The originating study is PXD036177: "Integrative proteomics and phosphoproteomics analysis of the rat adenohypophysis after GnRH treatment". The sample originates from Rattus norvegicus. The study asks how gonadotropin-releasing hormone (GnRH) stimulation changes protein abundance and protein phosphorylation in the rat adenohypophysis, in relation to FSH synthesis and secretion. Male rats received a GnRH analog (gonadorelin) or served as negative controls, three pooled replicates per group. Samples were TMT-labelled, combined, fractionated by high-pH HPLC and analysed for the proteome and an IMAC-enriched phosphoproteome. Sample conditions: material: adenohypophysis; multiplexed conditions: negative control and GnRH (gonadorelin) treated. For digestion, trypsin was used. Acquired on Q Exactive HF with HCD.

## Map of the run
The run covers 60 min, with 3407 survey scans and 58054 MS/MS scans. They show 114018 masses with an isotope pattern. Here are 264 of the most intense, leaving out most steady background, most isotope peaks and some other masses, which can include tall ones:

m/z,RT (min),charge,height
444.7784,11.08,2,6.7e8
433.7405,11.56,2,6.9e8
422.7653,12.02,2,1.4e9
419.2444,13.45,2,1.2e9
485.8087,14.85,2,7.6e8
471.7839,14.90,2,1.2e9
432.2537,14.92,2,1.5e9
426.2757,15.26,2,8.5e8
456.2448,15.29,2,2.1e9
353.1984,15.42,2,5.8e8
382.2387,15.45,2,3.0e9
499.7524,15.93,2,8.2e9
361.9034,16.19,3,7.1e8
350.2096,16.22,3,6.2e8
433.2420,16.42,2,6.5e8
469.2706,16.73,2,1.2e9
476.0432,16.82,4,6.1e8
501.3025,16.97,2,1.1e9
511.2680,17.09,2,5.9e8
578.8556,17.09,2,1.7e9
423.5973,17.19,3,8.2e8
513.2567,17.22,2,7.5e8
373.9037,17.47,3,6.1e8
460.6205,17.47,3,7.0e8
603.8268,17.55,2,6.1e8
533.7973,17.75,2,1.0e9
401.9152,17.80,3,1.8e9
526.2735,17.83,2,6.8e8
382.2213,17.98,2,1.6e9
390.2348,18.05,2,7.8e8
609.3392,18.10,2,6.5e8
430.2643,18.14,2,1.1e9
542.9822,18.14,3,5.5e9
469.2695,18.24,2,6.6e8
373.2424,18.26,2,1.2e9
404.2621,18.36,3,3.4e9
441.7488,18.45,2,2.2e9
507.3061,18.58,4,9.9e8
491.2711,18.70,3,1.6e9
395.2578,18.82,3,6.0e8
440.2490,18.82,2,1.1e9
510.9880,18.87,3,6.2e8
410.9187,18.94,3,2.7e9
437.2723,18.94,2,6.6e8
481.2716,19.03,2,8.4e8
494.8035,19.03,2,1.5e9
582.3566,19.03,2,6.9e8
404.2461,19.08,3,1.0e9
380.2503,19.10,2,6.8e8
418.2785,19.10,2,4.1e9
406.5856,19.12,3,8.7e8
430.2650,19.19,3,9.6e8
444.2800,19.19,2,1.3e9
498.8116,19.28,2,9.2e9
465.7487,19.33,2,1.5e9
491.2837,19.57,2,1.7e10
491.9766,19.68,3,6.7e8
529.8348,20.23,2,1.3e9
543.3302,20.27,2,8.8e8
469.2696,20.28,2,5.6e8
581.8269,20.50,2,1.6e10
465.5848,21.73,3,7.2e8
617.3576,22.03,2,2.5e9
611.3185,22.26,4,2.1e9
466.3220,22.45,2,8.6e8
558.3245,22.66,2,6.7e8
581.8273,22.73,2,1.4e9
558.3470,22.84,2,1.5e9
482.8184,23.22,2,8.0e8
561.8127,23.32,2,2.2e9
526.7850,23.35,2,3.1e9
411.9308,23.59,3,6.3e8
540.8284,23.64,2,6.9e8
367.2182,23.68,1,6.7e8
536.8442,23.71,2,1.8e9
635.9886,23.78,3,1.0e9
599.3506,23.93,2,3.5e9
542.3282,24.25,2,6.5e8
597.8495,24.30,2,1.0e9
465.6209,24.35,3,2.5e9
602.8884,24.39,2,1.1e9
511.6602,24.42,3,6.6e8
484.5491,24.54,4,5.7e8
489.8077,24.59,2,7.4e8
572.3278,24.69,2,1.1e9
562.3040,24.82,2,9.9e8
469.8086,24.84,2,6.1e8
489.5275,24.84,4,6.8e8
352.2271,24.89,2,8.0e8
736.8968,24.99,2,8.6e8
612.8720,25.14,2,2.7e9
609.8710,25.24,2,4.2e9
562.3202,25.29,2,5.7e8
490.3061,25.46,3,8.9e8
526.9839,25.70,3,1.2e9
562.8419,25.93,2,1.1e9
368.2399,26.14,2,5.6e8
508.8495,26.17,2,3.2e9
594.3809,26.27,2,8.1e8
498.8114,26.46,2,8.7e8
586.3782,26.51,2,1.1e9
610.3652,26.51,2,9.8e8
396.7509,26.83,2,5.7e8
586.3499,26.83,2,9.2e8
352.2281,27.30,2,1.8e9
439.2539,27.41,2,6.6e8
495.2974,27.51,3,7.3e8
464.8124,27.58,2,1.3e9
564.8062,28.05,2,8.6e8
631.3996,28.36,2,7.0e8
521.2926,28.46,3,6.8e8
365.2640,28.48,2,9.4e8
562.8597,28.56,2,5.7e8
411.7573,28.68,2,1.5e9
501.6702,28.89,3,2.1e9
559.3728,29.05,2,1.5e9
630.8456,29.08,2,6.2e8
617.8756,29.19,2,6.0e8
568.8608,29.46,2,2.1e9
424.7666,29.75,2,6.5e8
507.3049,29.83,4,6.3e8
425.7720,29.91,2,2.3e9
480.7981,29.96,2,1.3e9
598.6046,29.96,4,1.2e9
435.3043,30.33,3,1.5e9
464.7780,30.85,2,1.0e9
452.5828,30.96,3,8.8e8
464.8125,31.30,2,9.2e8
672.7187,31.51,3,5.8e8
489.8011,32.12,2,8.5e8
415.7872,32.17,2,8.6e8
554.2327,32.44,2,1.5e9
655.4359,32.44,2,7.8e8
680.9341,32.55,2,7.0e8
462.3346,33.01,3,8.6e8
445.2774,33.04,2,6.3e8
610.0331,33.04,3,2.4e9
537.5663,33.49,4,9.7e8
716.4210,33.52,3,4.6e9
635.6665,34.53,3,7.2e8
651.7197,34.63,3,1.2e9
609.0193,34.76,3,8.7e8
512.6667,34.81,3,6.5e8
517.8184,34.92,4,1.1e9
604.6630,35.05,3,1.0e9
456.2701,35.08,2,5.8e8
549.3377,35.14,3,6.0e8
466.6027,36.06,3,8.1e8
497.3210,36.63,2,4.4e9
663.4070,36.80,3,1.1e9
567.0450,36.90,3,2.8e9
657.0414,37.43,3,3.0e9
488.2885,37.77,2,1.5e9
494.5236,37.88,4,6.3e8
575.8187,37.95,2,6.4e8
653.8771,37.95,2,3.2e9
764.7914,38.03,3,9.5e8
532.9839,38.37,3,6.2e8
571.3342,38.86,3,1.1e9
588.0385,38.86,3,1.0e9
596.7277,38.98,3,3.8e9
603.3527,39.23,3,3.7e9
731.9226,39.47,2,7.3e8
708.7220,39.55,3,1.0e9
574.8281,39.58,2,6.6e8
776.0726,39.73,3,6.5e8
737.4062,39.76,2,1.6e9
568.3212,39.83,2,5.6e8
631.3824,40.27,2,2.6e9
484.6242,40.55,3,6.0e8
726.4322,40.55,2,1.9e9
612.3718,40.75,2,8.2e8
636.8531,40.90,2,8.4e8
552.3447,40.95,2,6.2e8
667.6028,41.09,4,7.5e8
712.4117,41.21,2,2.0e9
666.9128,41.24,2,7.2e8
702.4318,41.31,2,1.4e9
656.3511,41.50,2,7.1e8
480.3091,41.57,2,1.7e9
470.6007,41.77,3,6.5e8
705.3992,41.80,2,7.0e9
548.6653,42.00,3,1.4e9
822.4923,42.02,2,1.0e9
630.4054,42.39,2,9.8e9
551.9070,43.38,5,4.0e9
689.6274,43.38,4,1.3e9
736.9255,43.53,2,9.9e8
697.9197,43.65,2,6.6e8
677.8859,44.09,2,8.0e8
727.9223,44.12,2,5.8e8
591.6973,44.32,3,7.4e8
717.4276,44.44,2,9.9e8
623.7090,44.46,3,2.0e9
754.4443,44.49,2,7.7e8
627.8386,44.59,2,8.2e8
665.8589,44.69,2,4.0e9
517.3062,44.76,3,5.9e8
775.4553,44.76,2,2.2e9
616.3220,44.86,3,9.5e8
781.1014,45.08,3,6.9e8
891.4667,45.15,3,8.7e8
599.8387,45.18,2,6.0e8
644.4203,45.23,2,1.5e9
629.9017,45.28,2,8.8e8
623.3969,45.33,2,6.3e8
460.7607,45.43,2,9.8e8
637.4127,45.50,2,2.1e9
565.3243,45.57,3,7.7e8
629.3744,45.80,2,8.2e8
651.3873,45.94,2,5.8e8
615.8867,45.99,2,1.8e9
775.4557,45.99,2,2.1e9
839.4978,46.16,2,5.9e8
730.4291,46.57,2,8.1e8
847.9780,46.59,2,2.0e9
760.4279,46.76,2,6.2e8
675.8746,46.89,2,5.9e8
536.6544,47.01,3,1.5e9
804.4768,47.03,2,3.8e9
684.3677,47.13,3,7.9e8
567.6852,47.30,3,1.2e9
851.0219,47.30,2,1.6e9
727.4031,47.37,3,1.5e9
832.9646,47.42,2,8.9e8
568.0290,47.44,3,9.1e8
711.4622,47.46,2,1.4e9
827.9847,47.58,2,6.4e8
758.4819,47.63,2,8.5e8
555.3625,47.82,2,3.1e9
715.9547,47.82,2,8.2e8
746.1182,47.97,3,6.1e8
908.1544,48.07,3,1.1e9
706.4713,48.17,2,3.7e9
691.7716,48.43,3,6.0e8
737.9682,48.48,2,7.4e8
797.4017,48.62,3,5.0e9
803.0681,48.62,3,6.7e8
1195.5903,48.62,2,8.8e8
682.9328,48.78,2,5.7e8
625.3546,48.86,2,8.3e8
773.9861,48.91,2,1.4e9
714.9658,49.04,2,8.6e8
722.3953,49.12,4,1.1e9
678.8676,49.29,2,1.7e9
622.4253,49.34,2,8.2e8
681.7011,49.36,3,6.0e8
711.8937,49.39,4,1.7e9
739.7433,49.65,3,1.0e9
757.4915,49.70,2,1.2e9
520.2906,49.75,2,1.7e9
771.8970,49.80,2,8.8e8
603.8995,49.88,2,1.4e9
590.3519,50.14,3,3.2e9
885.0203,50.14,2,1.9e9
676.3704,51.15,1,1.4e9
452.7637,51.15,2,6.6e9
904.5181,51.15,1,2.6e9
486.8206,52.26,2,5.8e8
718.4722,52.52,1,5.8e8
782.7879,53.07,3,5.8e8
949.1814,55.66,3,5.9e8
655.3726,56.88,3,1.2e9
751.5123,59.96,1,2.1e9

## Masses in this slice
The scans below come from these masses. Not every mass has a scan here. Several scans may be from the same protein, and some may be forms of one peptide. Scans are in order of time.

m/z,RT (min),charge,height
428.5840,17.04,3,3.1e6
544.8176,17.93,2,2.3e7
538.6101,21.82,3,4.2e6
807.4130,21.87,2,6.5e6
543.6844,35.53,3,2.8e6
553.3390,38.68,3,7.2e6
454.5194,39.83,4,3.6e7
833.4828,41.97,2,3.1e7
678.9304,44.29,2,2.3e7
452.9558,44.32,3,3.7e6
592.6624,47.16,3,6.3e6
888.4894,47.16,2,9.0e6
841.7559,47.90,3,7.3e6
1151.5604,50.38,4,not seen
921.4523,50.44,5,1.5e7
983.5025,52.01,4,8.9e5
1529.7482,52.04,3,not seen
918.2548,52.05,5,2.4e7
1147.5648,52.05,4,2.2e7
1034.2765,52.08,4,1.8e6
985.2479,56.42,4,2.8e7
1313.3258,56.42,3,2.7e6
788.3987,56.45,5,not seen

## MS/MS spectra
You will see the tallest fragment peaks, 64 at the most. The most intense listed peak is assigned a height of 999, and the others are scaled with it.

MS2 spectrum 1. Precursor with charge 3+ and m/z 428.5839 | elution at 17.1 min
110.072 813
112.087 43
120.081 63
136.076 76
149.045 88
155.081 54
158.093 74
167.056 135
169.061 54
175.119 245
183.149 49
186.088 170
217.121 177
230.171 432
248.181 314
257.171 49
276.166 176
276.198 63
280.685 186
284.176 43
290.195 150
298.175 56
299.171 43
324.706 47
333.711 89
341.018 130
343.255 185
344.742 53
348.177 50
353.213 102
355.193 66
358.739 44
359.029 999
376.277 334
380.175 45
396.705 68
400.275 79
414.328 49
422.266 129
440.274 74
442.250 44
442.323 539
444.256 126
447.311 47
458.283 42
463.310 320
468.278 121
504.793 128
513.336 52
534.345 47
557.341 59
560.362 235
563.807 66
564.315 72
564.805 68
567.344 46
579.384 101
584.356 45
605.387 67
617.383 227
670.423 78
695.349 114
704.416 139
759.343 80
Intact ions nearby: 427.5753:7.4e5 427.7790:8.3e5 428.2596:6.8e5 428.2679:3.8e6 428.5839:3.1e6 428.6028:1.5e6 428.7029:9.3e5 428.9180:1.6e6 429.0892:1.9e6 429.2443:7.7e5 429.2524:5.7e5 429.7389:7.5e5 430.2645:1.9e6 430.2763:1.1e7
Peak annotations:
mz,ion
376.277,y1
463.310,y2
560.362,y3
280.685,y3²⁺
458.283,b2
298.175,b3²⁺
440.274,b2-H2O
567.344,a3
110.072,immonium H
230.171,intact tag
Interpretation: [+229.1629]-EVHEPSK[+229.1629]
Confidence: uncertain, 45%
Next best: none of these - uncertain, 55%

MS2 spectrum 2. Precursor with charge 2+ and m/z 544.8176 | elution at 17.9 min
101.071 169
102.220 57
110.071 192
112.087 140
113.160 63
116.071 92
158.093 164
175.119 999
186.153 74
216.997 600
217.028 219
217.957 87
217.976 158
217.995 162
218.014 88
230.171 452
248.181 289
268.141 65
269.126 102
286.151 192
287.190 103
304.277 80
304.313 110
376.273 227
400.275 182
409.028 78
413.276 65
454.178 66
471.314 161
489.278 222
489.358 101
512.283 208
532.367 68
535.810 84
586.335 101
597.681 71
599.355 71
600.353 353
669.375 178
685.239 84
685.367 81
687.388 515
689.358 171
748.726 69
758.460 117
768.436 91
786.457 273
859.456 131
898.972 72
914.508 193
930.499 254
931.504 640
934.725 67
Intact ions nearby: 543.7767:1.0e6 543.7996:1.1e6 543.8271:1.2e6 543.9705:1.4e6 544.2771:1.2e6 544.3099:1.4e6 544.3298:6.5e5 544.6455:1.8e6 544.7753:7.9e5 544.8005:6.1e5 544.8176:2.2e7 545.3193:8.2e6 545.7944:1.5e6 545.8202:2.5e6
Peak annotations:
mz,ion
175.119,y1
489.278,y4
689.358,y6
287.190,b1
400.275,b2
471.314,b3
600.353,b4
687.388,b5
786.457,b6
914.508,b7
158.093,y1-NH3
286.151,y2-NH3
669.375,b5-H2O
758.460,a6
535.810,precursor-H2O²⁺
101.071,immonium Q
112.087,immonium R-NH3
230.171,intact tag
Interpretation: [+229.1629]-GLAESVQR
Confidence: secure, 99%
Next best: nothing close

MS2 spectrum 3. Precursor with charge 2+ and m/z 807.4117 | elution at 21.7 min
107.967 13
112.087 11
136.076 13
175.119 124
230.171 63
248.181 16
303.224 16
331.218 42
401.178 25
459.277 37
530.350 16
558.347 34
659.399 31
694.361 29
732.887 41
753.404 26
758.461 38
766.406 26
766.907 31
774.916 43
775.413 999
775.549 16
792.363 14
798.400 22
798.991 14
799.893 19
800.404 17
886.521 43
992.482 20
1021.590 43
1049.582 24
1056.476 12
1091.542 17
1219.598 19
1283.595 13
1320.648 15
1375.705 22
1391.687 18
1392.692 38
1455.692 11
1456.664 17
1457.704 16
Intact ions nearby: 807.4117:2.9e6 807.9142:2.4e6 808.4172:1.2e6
Peak annotations:
mz,ion
175.119,y1
1056.476,y8
1283.595,y10
331.218,b1
459.277,b2
558.347,b3
659.399,b4
758.461,b5
886.521,b6
1049.582,b7
401.178,y3-NH3
792.363,y6-CH4SO
992.482,y8-CH4SO
1091.542,y9-CH4SO
1375.705,b10-CH4SO
303.224,a1
530.350,a3
1021.590,a7
775.413,precursor-CH4SO²⁺
798.400,precursor-H2O²⁺
112.087,immonium R-NH3
136.076,immonium Y
230.171,intact tag
Interpretation: [+229.1629]-TQVTVQYM[+15.9949]QDR
Confidence: secure, 99%
Next best: nothing close

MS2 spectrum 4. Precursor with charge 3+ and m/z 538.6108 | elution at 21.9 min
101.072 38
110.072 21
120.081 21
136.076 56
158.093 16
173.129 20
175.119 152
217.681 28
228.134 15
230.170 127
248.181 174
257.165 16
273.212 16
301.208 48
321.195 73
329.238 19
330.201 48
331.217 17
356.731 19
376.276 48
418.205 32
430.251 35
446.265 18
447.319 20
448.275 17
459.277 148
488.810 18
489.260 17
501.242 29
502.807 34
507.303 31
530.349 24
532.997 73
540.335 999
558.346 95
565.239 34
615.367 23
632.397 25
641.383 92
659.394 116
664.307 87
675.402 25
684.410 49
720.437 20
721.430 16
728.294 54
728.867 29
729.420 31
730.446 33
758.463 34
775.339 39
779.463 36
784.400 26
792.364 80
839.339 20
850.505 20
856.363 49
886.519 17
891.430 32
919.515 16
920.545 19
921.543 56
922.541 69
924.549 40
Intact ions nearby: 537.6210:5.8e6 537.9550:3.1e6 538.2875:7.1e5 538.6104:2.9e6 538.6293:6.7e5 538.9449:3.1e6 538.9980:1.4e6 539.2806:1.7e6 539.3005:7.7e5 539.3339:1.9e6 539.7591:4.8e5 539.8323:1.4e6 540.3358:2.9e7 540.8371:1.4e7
Same neutral mass as scan 3, in a different charge state and at about the same time. Shared peaks include that scan's b1, b2, b3, b4, b5, b6 and y1.
Peak annotations:
mz,ion
175.119,y1
418.205,y3
565.239,y4
856.363,y6
331.217,b1
459.277,b2
558.346,b3
659.394,b4
758.463,b5
886.519,b6
158.093,y1-NH3
501.242,y4-CH4SO
664.307,y5-CH4SO
792.364,y6-CH4SO
839.339,y6-NH3
891.430,y7-CH4SO
540.335,b3-H2O
641.383,b4-H2O
530.349,a3
228.134,int(QV)
101.072,immonium Q
136.076,immonium Y
230.170,intact tag
Interpretation: [+229.1629]-TQVTVQYM[+15.9949]QDR
Confidence: secure, 99%
Next best: nothing close

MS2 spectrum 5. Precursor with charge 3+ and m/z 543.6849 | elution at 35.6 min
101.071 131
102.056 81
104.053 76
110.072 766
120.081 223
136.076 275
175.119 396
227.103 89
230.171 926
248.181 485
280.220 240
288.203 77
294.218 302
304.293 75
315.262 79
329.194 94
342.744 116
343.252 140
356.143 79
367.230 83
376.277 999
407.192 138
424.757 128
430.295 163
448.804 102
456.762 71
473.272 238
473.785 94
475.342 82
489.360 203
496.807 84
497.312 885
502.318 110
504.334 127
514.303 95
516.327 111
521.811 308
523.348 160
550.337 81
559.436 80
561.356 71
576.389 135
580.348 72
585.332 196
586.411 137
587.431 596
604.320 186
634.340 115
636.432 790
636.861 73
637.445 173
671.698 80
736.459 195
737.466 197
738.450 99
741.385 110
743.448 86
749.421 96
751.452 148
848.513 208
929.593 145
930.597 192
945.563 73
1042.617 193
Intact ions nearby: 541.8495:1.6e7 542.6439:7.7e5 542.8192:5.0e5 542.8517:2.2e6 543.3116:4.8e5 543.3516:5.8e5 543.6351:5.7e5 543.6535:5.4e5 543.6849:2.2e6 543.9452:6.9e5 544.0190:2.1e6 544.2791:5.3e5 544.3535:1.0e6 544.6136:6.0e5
Peak annotations:
mz,ion
376.277,y1
523.348,y2
636.432,y3
751.452,y4
848.513,y5
424.757,y5²⁺
945.563,y6
1042.617,y7
521.811,y7²⁺
587.431,b1
294.218,b1²⁺
342.744,b2²⁺
497.312,b5²⁺
559.436,a1
407.192,int(PPPN[+0.9840])
120.081,immonium F
230.171,intact tag
Interpretation: [+229.1629]-K[+229.1629]PPPN[+0.9840]LFK[+229.1629]
Confidence: secure, 99%
Next best: nothing close

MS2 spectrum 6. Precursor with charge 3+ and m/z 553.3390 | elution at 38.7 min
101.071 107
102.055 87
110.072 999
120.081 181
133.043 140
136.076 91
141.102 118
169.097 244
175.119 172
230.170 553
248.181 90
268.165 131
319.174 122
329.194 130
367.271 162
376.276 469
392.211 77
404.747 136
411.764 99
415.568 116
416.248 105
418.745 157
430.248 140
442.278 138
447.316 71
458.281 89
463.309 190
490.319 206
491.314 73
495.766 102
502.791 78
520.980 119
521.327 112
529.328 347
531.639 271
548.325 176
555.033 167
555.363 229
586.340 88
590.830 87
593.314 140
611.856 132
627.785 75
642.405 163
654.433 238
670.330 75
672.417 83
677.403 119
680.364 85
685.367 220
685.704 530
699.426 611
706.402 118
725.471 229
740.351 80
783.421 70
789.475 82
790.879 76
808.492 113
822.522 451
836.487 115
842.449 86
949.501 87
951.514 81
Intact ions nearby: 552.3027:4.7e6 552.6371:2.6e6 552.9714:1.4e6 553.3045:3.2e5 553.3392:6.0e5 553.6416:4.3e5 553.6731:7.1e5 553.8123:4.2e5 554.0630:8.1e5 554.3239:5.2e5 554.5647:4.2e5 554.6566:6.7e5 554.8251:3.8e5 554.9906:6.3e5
Peak annotations:
mz,ion
175.119,y1
329.194,y3
442.278,y4
555.363,y5
654.433,y6
725.471,y7
822.522,y8
411.764,y8²⁺
430.248,b2
642.405,b4
699.426,b5
836.487,b6
418.745,b6²⁺
502.791,b8²⁺
808.492,a6
268.165,int(PAV)
102.055,immonium E
110.072,immonium H
230.170,intact tag
Interpretation: [+229.1629]-AEVLGHPAVILPGR
Confidence: secure, 99%
Next best: nothing close

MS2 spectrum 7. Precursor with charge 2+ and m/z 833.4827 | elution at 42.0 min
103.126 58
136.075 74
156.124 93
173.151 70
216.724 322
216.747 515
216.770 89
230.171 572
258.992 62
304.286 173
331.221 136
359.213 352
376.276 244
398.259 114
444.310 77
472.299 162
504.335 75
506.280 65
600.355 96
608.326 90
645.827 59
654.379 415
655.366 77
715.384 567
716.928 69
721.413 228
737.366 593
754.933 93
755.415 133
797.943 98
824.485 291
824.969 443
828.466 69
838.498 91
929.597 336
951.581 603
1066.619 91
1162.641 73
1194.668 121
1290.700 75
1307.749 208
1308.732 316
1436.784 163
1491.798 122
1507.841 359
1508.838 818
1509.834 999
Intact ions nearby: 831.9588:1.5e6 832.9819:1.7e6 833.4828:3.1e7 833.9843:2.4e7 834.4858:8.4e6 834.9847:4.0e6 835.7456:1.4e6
Peak annotations: -
Interpretation: unidentified

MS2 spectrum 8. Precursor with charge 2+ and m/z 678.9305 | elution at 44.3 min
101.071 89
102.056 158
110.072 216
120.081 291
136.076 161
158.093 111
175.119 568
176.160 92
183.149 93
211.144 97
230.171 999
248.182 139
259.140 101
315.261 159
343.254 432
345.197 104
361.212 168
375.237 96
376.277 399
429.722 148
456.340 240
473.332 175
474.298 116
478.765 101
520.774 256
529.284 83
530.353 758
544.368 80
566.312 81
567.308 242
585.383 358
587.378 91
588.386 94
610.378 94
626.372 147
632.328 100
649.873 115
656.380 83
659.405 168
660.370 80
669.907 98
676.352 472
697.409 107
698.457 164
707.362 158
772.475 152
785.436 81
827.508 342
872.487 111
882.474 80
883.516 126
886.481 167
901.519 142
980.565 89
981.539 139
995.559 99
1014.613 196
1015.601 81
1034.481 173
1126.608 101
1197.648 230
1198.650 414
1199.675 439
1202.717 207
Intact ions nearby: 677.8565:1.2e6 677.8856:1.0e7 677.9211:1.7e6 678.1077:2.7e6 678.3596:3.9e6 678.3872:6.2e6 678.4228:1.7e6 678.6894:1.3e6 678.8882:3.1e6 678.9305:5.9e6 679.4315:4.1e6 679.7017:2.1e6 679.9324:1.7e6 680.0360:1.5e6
Peak annotations:
mz,ion
376.277,y1
530.353,y3
659.405,y4
772.475,y5
901.519,y6
1014.613,y7
343.254,b1
456.340,b2
585.383,b3
698.457,b4
827.508,b5
883.516,y6-H2O
315.261,a1
102.056,immonium E
230.171,intact tag
Interpretation: [+229.1629]-LLEIEPGK[+229.1629]
Confidence: secure, 98%
Next best: nothing close

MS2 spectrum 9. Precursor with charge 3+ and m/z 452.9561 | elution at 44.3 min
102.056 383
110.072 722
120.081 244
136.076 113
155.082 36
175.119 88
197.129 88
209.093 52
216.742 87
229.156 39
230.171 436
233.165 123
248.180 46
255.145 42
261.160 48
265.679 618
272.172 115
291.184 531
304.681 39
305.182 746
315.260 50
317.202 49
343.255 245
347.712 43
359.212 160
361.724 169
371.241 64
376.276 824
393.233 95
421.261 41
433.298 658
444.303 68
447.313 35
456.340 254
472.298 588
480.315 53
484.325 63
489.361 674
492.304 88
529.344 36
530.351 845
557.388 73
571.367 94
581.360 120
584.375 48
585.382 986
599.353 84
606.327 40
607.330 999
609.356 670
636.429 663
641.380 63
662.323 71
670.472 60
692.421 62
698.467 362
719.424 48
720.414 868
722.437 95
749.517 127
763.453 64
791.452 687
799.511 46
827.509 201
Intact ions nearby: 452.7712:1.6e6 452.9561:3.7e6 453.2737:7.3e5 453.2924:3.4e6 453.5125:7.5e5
Same neutral mass as scan 8, at another charge and at about the same time. Recurring here: scan 8's b1, b2, b3, b4, b5, y1 and y3.
Peak annotations:
mz,ion
376.276,y1
433.298,y2
530.351,y3
265.679,y3²⁺
343.255,b1
456.340,b2
585.382,b3
698.467,b4
827.509,b5
641.380,y4-H2O
315.260,a1
557.388,a3
670.472,a4
799.511,a5
102.056,immonium E
230.171,intact tag
Interpretation: [+229.1629]-LLEIEPGK[+229.1629]
Confidence: secure, 99%
Next best: nothing close

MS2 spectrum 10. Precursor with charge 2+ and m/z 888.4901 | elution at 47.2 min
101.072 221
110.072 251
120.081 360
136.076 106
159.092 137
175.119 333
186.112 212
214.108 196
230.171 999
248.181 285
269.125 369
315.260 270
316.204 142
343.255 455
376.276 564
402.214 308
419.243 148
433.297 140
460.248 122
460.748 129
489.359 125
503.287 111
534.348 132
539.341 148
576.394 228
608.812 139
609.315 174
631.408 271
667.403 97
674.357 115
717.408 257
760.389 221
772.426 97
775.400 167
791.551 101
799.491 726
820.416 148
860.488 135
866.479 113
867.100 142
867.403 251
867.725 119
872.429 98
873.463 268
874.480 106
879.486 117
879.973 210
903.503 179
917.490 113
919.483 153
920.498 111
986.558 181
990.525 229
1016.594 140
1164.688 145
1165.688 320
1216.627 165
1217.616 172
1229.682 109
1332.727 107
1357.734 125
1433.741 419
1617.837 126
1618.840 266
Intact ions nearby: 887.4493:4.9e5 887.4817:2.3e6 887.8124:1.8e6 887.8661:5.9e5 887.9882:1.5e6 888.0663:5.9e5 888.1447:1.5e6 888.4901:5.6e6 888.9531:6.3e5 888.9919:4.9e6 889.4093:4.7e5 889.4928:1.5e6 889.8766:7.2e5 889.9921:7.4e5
Peak annotations:
mz,ion
175.119,y1
419.243,y3
903.503,y8
1016.594,y9
343.255,b1
503.287,b2
760.389,b4
873.463,b5
986.558,b6
1229.682,b9
1357.734,b10
402.214,y3-NH3
315.260,a1
879.486,precursor-H2O²⁺
879.973,precursor-NH3²⁺
101.072,immonium Q
120.081,immonium F
230.171,intact tag
Interpretation: [+229.1629]-IC[+57.0215]QEIITAAQPFR
Confidence: secure, 99%
Next best: nothing close

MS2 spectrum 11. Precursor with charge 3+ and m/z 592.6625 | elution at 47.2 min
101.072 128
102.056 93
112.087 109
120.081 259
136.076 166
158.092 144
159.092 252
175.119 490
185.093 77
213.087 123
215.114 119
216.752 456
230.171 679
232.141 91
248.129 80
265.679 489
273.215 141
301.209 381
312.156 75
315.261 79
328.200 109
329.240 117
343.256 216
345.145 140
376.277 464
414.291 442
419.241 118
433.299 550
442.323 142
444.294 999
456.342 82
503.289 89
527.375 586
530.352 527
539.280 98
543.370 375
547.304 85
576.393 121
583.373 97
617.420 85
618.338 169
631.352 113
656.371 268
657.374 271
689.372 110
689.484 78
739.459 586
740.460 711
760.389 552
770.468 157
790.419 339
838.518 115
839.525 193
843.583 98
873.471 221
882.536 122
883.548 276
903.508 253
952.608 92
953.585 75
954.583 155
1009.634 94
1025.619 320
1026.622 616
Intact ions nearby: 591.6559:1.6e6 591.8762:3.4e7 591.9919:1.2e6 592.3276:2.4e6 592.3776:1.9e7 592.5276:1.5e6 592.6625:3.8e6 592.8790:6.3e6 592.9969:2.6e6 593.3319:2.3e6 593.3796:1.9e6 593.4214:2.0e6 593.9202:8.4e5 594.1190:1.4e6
The same neutral mass as scan 10, in a different charge state and at about the same time. Shared peaks include that scan's b1, b2, b4, b5, y1, y3 and y8.
Peak annotations:
mz,ion
175.119,y1
419.241,y3
547.304,y4
618.338,y5
689.372,y6
790.419,y7
903.508,y8
343.256,b1
503.289,b2
631.352,b3
760.389,b4
873.471,b5
158.092,y1-NH3
315.261,a1
101.072,immonium Q
102.056,immonium E
112.087,immonium R-NH3
120.081,immonium F
230.171,intact tag
Interpretation: [+229.1629]-IC[+57.0215]QEIITAAQPFR
Confidence: secure, 99%
Next best: nothing close

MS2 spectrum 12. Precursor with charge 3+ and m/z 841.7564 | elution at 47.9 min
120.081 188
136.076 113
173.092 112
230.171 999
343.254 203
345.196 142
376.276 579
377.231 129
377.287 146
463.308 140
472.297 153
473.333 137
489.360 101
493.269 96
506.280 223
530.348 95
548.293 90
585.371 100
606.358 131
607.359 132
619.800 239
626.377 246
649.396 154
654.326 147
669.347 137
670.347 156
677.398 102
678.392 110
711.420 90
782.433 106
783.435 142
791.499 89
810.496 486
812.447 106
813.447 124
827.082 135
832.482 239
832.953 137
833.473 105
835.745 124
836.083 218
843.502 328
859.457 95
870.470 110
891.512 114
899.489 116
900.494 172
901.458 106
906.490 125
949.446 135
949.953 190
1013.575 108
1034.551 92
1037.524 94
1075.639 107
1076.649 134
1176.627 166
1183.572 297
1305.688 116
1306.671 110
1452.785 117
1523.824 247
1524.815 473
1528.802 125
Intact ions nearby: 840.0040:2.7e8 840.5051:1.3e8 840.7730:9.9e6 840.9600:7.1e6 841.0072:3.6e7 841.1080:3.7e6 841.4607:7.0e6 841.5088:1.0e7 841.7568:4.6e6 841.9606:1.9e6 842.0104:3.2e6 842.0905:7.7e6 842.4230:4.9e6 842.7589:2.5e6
Peak annotations:
mz,ion
376.276,y1
626.377,y3
343.254,b1
472.297,b2
859.457,b5
835.745,precursor-H2O³⁺
836.083,precursor-NH3³⁺
136.076,immonium Y
230.171,intact tag
Interpretation: [+229.1629]-LEIC[+57.0215]NLTPDTLTC[+57.0215]DSYK[+229.1629] with a sodium ion in place of a proton (+21.982 Da); the site is not settled
Confidence: uncertain, 40%
Next best: none of these - uncertain, 60%

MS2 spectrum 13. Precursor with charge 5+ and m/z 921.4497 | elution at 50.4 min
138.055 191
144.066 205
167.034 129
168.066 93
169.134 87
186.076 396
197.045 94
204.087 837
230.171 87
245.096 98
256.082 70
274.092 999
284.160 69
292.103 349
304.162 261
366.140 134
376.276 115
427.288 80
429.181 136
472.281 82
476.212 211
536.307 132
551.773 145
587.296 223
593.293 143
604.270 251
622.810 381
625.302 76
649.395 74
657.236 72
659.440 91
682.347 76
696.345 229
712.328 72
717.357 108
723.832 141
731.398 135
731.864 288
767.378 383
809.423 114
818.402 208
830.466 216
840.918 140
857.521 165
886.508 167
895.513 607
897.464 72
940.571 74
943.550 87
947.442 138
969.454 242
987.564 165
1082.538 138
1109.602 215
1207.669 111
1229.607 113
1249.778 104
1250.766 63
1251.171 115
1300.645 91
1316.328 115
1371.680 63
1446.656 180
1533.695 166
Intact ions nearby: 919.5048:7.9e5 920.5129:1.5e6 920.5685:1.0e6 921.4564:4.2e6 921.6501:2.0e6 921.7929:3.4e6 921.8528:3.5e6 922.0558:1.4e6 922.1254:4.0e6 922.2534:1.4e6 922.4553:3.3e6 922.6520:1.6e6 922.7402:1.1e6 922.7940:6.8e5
Peak annotations:
mz,ion
304.162,y2
476.212,y4
604.270,y5
717.357,y6
818.402,y7
947.442,y8
1446.656,y12
723.832,y12²⁺
1533.695,y13
731.398,b4
830.466,b5
943.550,b6
895.513,b12²⁺
987.564,b14²⁺
1109.602,b16²⁺
1207.669,b18²⁺
1251.171,b19²⁺
886.508,b12-H2O²⁺
138.055,ox HexNAc fragment
144.066,ox HexNAc fragment
168.066,ox HexNAc-2H2O
186.076,ox HexNAc-H2O
204.087,ox HexNAc
274.092,ox NeuAc-H2O
292.103,ox NeuAc
366.140,ox HexHexNAc
657.236,ox HexHexNAcNeuAc
1316.328,Y0³⁺
245.096,int(PM[+15.9949])
284.160,int(PVS)
429.181,int(PSPM[+15.9949])
625.302,int(PSPM[+15.9949]PV)
230.171,intact tag
Interpretation: [+229.1629]-C[+57.0215]VLEVISDSLSK[+229.1629]PSPM[+15.9949]PVSPEC[+57.0215]LETLQGDER with O-linked sugar of composition HexNAc1Hex1NeuAc1 (+656.228 Da); the site is not settled
Confidence: probable, 90%
Next best: nothing close

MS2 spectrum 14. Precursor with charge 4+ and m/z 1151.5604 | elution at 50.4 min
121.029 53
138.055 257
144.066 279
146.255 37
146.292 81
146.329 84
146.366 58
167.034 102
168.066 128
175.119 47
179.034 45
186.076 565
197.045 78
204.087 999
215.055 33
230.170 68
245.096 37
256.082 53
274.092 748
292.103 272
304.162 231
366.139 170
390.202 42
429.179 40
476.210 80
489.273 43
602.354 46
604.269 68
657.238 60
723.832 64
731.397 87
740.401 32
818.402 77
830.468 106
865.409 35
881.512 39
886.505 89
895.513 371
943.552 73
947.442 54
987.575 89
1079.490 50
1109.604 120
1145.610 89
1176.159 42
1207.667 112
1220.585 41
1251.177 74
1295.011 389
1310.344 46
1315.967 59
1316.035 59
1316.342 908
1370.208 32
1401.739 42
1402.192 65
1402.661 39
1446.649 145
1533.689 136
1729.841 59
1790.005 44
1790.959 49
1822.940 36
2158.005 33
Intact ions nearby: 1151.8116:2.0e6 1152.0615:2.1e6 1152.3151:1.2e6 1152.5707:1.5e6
Peak annotations:
mz,ion
175.119,y1
304.162,y2
476.210,y4
604.269,y5
818.402,y7
947.442,y8
1446.649,y12
723.832,y12²⁺
1533.689,y13
865.409,y15²⁺
2158.005,y19
1079.490,y19²⁺
390.202,b1
489.273,b2
602.354,b3
731.397,b4
830.468,b5
943.552,b6
1145.610,b8
1790.005,b12
895.513,b12²⁺
1109.604,b16²⁺
1207.667,b18²⁺
1251.177,b19²⁺
886.505,b12-H2O²⁺
138.055,ox HexNAc fragment
144.066,ox HexNAc fragment
168.066,ox HexNAc-2H2O
186.076,ox HexNAc-H2O
204.087,ox HexNAc
274.092,ox NeuAc-H2O
292.103,ox NeuAc
366.139,ox HexHexNAc
657.238,ox HexHexNAcNeuAc
1316.342,Y0³⁺
245.096,int(PM[+15.9949])
429.179,int(PSPM[+15.9949])
230.170,intact tag
Interpretation: [+229.1629]-C[+57.0215]VLEVISDSLSK[+229.1629]PSPM[+15.9949]PVSPEC[+57.0215]LETLQGDER + O-linked sugar of composition HexNAc1Hex1NeuAc1 (+656.228 Da) (site open)
Confidence: probable, 90%
Next best: nothing close

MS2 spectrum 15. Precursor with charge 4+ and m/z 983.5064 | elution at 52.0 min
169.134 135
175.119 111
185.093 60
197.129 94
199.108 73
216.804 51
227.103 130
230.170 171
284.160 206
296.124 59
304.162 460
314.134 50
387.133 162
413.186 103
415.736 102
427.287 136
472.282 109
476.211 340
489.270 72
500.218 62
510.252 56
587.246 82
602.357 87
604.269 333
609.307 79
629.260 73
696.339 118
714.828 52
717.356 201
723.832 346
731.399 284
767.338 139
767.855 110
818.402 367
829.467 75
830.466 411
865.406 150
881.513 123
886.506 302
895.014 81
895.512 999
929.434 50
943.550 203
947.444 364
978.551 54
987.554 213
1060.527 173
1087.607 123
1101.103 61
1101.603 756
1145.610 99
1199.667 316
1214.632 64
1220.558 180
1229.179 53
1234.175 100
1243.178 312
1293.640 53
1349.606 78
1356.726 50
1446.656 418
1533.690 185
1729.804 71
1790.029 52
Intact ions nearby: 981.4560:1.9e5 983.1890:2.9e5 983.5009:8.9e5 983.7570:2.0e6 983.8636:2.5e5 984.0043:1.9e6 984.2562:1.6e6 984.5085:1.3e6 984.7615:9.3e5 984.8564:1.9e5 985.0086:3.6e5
Peak annotations:
mz,ion
175.119,y1
304.162,y2
476.211,y4
604.269,y5
717.356,y6
818.402,y7
947.444,y8
1060.527,y9
1220.558,y10
1349.606,y11
1446.656,y12
723.832,y12²⁺
1533.690,y13
1729.804,y15
865.406,y15²⁺
1293.640,y21²⁺
489.270,b2
602.357,b3
731.399,b4
830.466,b5
943.550,b6
1145.610,b8
1790.029,b12
895.512,b12²⁺
987.554,b14²⁺
1101.603,b16²⁺
1199.667,b18²⁺
1243.178,b19²⁺
587.246,y5-NH3
929.434,y8-H2O
714.828,y12-H2O²⁺
1214.632,b9-H2O
886.506,b12-H2O²⁺
978.551,b14-H2O²⁺
1234.175,b19-H2O²⁺
169.134,int(PV-CO)
185.093,int(PS)
197.129,int(PV)
199.108,int(PE-CO)
227.103,int(PE)
284.160,int(PVS)
296.124,int(SPE-H2O)
314.134,int(SPE)
387.133,int(PEC[+57.0215])
413.186,int(PSPM)
500.218,int(PEC[+57.0215]L)
609.307,int(PSPMPV)
629.260,int(PEC[+57.0215]LE)
230.170,intact tag
Interpretation: [+229.1629]-C[+57.0215]VLEVISDSLSK[+229.1629]PSPMPVSPEC[+57.0215]LETLQGDER
Confidence: secure, 99%
Next best: nothing close

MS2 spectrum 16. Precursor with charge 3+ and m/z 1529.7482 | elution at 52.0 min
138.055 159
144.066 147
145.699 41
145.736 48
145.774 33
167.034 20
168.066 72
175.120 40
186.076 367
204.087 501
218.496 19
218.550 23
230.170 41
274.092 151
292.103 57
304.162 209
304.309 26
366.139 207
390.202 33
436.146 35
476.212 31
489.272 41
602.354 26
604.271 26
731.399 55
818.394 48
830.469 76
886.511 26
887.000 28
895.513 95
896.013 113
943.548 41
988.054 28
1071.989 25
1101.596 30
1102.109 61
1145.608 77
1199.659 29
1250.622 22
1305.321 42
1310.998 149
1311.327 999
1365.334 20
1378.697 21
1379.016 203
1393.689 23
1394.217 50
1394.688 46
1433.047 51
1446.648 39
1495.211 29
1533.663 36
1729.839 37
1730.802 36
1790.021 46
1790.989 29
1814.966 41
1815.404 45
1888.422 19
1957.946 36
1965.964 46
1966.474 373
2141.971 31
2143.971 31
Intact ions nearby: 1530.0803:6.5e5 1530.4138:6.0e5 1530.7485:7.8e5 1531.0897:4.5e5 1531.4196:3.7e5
Peak annotations:
mz,ion
175.120,y1
304.162,y2
476.212,y4
604.271,y5
818.394,y7
1446.648,y12
1533.663,y13
1729.839,y15
2141.971,y19
1393.689,y23²⁺
390.202,b1
489.272,b2
602.354,b3
731.399,b4
830.469,b5
943.548,b6
1145.608,b8
1790.021,b12
895.513,b12²⁺
1101.596,b16²⁺
1199.659,b18²⁺
886.511,b12-H2O²⁺
887.000,b12-NH3²⁺
138.055,ox HexNAc fragment
144.066,ox HexNAc fragment
168.066,ox HexNAc-2H2O
186.076,ox HexNAc-H2O
204.087,ox HexNAc
274.092,ox NeuAc-H2O
292.103,ox NeuAc
366.139,ox HexHexNAc
1310.998,Y0³⁺
1378.697,Y1³⁺
230.170,intact tag
896.013,b12²⁺+i
Interpretation: [+229.1629]-C[+57.0215]VLEVISDSLSK[+229.1629]PSPMPVSPEC[+57.0215]LETLQGDER and O-linked sugar of composition HexNAc1Hex1NeuAc1 (+656.228 Da), position not fixed by the fragments
Confidence: probable, 90%
Next best: nothing close

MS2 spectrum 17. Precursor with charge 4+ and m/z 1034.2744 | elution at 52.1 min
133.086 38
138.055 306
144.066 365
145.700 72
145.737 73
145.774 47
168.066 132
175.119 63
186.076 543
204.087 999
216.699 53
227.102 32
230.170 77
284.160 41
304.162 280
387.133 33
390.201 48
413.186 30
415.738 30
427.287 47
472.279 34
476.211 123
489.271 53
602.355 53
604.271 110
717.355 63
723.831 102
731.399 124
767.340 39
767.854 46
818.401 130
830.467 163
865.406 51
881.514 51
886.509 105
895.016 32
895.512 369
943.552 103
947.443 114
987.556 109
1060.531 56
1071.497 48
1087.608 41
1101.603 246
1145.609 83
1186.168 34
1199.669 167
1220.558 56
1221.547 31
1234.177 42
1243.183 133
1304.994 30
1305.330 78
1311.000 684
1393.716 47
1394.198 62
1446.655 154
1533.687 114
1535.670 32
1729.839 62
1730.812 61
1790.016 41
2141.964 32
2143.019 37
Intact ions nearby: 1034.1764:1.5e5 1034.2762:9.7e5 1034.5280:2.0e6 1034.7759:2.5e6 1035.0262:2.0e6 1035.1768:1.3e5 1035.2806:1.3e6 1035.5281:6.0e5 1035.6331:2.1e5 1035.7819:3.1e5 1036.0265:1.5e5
Peak annotations:
mz,ion
175.119,y1
304.162,y2
476.211,y4
604.271,y5
717.355,y6
818.401,y7
947.443,y8
1060.531,y9
1220.558,y10
1446.655,y12
723.831,y12²⁺
1533.687,y13
865.406,y15²⁺
1071.497,y19²⁺
390.201,b1
489.271,b2
602.355,b3
731.399,b4
830.467,b5
943.552,b6
1145.609,b8
1790.016,b12
895.512,b12²⁺
987.556,b14²⁺
1101.603,b16²⁺
1199.669,b18²⁺
1243.183,b19²⁺
886.509,b12-H2O²⁺
1234.177,b19-H2O²⁺
138.055,ox HexNAc fragment
144.066,ox HexNAc fragment
168.066,ox HexNAc-2H2O
186.076,ox HexNAc-H2O
204.087,ox HexNAc
1311.000,Y0³⁺
227.102,int(PE)
284.160,int(PVS)
387.133,int(PEC[+57.0215])
413.186,int(PSPM)
230.170,intact tag
Interpretation: [+229.1629]-C[+57.0215]VLEVISDSLSK[+229.1629]PSPMPVSPEC[+57.0215]LETLQGDER + O-linked sugar of composition HexNAc1 (+203.079 Da) (site open)
Confidence: probable, 90%
Next best: nothing close

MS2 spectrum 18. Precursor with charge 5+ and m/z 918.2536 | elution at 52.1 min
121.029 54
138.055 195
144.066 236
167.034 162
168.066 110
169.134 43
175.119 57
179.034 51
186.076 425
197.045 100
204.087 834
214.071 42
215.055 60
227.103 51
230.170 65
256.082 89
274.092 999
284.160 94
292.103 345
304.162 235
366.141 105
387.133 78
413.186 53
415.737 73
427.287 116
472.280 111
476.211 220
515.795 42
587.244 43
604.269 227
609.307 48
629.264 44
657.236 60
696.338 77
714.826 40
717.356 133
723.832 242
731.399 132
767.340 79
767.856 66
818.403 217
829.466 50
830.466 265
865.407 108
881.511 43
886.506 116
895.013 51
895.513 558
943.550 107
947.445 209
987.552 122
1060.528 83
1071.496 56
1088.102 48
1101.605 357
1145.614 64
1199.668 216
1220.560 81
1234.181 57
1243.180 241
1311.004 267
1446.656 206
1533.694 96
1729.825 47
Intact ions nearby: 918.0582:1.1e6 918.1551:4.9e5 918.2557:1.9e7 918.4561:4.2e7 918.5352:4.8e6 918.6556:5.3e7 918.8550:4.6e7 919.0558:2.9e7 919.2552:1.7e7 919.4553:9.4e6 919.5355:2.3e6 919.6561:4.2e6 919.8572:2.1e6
Peak annotations:
mz,ion
175.119,y1
304.162,y2
476.211,y4
604.269,y5
717.356,y6
818.403,y7
947.445,y8
1060.528,y9
1220.560,y10
1446.656,y12
723.832,y12²⁺
1533.694,y13
865.407,y15²⁺
1071.496,y19²⁺
731.399,b4
830.466,b5
943.550,b6
1145.614,b8
895.513,b12²⁺
987.552,b14²⁺
1101.605,b16²⁺
1199.668,b18²⁺
1243.180,b19²⁺
587.244,y5-NH3
714.826,y12-H2O²⁺
886.506,b12-H2O²⁺
1234.181,b19-H2O²⁺
138.055,ox HexNAc fragment
144.066,ox HexNAc fragment
168.066,ox HexNAc-2H2O
186.076,ox HexNAc-H2O
204.087,ox HexNAc
274.092,ox NeuAc-H2O
292.103,ox NeuAc
366.141,ox HexHexNAc
657.236,ox HexHexNAcNeuAc
1311.004,Y0³⁺
227.103,int(PE)
284.160,int(PVS)
387.133,int(PEC[+57.0215])
413.186,int(PSPM)
609.307,int(PSPMPV)
629.264,int(PEC[+57.0215]LE)
230.170,intact tag
Interpretation: [+229.1629]-C[+57.0215]VLEVISDSLSK[+229.1629]PSPMPVSPEC[+57.0215]LETLQGDER with O-linked sugar of composition HexNAc1Hex1NeuAc1 (+656.228 Da); the site is not settled
Confidence: probable, 90%
Next best: nothing close

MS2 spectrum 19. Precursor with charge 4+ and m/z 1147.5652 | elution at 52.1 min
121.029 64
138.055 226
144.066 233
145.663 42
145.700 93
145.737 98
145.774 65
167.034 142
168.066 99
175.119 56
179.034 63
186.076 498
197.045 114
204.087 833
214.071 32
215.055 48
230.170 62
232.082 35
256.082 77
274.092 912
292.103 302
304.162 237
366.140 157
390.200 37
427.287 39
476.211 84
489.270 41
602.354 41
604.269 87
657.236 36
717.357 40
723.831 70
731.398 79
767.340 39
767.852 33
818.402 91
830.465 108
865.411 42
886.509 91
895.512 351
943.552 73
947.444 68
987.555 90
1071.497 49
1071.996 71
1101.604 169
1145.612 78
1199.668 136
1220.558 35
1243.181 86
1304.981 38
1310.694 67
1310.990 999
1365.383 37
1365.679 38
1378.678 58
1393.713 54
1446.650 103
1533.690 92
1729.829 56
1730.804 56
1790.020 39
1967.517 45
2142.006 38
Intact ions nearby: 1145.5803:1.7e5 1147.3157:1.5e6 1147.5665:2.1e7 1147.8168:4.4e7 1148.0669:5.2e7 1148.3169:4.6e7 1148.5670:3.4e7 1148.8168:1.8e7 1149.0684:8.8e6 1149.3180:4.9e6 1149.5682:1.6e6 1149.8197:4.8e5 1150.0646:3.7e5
Peak annotations: -
Interpretation: unassigned

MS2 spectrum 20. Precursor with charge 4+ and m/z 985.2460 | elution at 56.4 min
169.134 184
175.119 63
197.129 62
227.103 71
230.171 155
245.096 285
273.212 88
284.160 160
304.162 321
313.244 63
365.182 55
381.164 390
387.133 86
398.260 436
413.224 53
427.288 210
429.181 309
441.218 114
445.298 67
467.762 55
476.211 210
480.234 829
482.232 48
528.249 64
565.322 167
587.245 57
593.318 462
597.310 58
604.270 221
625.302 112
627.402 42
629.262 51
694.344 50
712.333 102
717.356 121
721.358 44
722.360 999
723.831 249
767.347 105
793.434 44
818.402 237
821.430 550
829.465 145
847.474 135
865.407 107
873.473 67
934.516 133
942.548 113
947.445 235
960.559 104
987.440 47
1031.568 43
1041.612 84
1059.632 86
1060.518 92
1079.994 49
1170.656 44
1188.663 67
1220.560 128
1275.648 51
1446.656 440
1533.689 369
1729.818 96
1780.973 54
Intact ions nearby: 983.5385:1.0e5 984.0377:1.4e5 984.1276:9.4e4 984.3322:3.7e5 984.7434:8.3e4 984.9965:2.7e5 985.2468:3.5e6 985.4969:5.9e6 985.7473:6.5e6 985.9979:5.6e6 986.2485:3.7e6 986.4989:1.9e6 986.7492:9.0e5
Compared with scan 15, this peptide measures about 6.96 Da heavier. The peaks in common include scan 15's y7, y8, y10, y12, y12²⁺, y13, y15 and y15²⁺.
Peak annotations:
mz,ion
175.119,y1
304.162,y2
476.211,y4
604.270,y5
717.356,y6
818.402,y7
947.445,y8
1220.560,y10
1446.656,y12
723.831,y12²⁺
1533.689,y13
767.347,y13²⁺
1729.818,y15
865.407,y15²⁺
381.164,b1
480.234,b2
593.318,b3
722.360,b4
821.430,b5
934.516,b6
1780.973,b12
1031.568,b15²⁺
587.245,y5-NH3
565.322,a3
793.434,a5
169.134,int(PV-CO)
197.129,int(PV)
227.103,int(PE)
245.096,int(PM[+15.9949])
284.160,int(PVS)
387.133,int(PEC[+57.0215])
427.288,int(SK[+229.1629]-H2O)
429.181,int(PSPM[+15.9949])
441.218,int(PM[+15.9949]PV)
445.298,int(SK[+229.1629])
528.249,int(PM[+15.9949]PVS)
625.302,int(PSPM[+15.9949]PV)
629.262,int(PEC[+57.0215]LE)
230.171,intact tag
Interpretation: [+229.1629]-C[+47.9847]VLEVISDSLSK[+229.1629]PSPM[+15.9949]PVSPEC[+57.0215]LETLQGDER
Confidence: favoured, 80%
Next best: [+229.1629]-C[+47.9847]VLEVISDSLSK[+229.1629]PSP[+15.9949]MPVSPEC[+57.0215]LETLQGDER - outside chance, 5%; none of these - outside chance, 15%
Positional isomers that this scan does not fully resolve.

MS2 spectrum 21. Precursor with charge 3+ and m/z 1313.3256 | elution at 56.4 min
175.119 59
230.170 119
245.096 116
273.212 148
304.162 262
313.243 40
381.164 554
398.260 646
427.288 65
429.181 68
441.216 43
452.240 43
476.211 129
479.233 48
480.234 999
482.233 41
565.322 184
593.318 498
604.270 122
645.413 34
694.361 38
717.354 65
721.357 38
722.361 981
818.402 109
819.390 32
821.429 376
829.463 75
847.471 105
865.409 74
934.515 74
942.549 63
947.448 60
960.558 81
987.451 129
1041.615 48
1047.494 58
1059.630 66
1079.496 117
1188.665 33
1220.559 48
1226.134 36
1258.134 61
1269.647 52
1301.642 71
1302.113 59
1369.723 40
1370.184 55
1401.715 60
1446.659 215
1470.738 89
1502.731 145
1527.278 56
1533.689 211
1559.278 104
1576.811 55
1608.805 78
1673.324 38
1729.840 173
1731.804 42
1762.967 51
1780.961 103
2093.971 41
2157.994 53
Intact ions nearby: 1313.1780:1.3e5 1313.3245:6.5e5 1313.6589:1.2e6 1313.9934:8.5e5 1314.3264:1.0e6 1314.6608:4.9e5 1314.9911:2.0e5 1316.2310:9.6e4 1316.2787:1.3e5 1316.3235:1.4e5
Against scan 15, the neutral mass is about 6.96 Da heavier. The peaks in common include that scan's y5, y6, y7, y8, y10, y12, y13 and y15²⁺.
Peak annotations:
mz,ion
175.119,y1
304.162,y2
476.211,y4
604.270,y5
717.354,y6
818.402,y7
947.448,y8
1220.559,y10
1446.659,y12
1533.689,y13
865.409,y15²⁺
987.451,y17²⁺
2157.994,y19
1079.496,y19²⁺
1258.134,y20²⁺
1301.642,y21²⁺
1502.731,y25²⁺
1559.278,y26²⁺
1608.805,y27²⁺
1673.324,y28²⁺
381.164,b1
480.234,b2
593.318,b3
722.361,b4
821.429,b5
934.515,b6
1047.494,y19-CH4SO²⁺
1226.134,y20-CH4SO²⁺
1269.647,y21-CH4SO²⁺
1470.738,y25-CH4SO²⁺
1527.278,y26-CH4SO²⁺
1576.811,y27-CH4SO²⁺
1762.967,b12-H2O
452.240,a2
565.322,a3
245.096,int(PM[+15.9949])
429.181,int(PSPM[+15.9949])
441.216,int(PM[+15.9949]PV)
645.413,int(SLSK[+229.1629])
230.170,intact tag
Interpretation: [+229.1629]-C[+47.9847]VLEVISDSLSK[+229.1629]PSPM[+15.9949]PVSPEC[+57.0215]LETLQGDER
Confidence: favoured, 75%
Next best: [+229.1629]-C[+47.9847]VLEVISDSLSK[+229.1629]PSP[+15.9949]MPVSPEC[+57.0215]LETLQGDER - outside chance, 10%; none of these - outside chance, 15%
Positional isomers that this scan does not fully resolve.

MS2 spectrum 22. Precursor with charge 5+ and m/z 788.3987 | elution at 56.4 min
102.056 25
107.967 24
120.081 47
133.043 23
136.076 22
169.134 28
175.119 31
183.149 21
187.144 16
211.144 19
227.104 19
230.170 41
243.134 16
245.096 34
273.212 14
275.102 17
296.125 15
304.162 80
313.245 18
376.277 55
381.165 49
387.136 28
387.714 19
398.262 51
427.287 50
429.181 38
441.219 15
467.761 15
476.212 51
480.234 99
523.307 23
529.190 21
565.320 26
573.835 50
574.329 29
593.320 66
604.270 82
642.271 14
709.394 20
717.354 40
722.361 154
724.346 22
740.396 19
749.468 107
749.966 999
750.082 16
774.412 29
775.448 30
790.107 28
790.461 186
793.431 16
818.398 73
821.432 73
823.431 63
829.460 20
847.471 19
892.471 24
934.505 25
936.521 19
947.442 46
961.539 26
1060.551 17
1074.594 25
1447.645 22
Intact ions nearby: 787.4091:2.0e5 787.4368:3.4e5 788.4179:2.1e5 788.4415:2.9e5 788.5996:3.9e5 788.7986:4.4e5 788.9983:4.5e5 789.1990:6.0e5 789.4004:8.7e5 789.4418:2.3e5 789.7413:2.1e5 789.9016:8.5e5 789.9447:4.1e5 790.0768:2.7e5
Peak annotations: -
Interpretation: no peptide assigned

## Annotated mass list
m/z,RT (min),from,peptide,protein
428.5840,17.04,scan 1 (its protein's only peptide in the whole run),[+229.1629]-EVHEPSK[+229.1629] (only a guess),"Gabrr1, if the peptide is right (rests on one peptide)"
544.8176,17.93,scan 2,[+229.1629]-GLAESVQR,Tars2
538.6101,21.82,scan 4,[+229.1629]-TQVTVQYM[+15.9949]QDR,Mat2a
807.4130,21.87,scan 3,[+229.1629]-TQVTVQYM[+15.9949]QDR,Mat2a
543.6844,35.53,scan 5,[+229.1629]-K[+229.1629]PPPN[+0.9840]LFK[+229.1629],Capn2
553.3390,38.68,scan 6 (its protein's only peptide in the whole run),[+229.1629]-AEVLGHPAVILPGR,Crb2 (rests on one peptide)
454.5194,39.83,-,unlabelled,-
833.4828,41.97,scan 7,unlabelled,-
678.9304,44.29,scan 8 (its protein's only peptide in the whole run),[+229.1629]-LLEIEPGK[+229.1629],Rab39a (rests on one peptide)
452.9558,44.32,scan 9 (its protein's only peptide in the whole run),[+229.1629]-LLEIEPGK[+229.1629],Rab39a (rests on one peptide)
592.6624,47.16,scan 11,[+229.1629]-IC[+57.0215]QEIITAAQPFR,Tars2
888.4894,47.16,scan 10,[+229.1629]-IC[+57.0215]QEIITAAQPFR,Tars2
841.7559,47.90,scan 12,"[+229.1629]-LEIC[+57.0215]NLTPDTLTC[+57.0215]DSYK[+229.1629] and a sodium ion in place of a proton (+21.982 Da), position not fixed by the fragments (only a guess)","Capn2, if the peptide is right"
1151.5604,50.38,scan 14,[+229.1629]-C[+57.0215]VLEVISDSLSK[+229.1629]PSPM[+15.9949]PVSPEC[+57.0215]LETLQGDER + O-linked sugar of composition HexNAc1Hex1NeuAc1 (+656.228 Da) (site open),Chga
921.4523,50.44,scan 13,"[+229.1629]-C[+57.0215]VLEVISDSLSK[+229.1629]PSPM[+15.9949]PVSPEC[+57.0215]LETLQGDER plus O-linked sugar of composition HexNAc1Hex1NeuAc1 (+656.228 Da), site not determined",Chga
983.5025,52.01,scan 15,[+229.1629]-C[+57.0215]VLEVISDSLSK[+229.1629]PSPMPVSPEC[+57.0215]LETLQGDER,Chga
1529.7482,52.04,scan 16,[+229.1629]-C[+57.0215]VLEVISDSLSK[+229.1629]PSPMPVSPEC[+57.0215]LETLQGDER + O-linked sugar of composition HexNAc1Hex1NeuAc1 (+656.228 Da) (site open),Chga
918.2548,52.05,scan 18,[+229.1629]-C[+57.0215]VLEVISDSLSK[+229.1629]PSPMPVSPEC[+57.0215]LETLQGDER with O-linked sugar of composition HexNAc1Hex1NeuAc1 (+656.228 Da); the site is not settled,Chga
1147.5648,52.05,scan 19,unlabelled,-
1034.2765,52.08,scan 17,[+229.1629]-C[+57.0215]VLEVISDSLSK[+229.1629]PSPMPVSPEC[+57.0215]LETLQGDER with O-linked sugar of composition HexNAc1 (+203.079 Da) (unlocalised),Chga
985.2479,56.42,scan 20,[+229.1629]-C[+47.9847]VLEVISDSLSK[+229.1629]PSPM[+15.9949]PVSPEC[+57.0215]LETLQGDER (site uncertain),Chga
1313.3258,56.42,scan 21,[+229.1629]-C[+47.9847]VLEVISDSLSK[+229.1629]PSPM[+15.9949]PVSPEC[+57.0215]LETLQGDER (site uncertain),Chga
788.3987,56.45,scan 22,unlabelled,-

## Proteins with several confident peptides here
- Scans 2, 10 and 11: 2 peptides of Threonine--tRNA ligase, mitochondrial (Tars2, Q68FW7). These scans cover residues 189-201 and 700-707 of its 723 residues.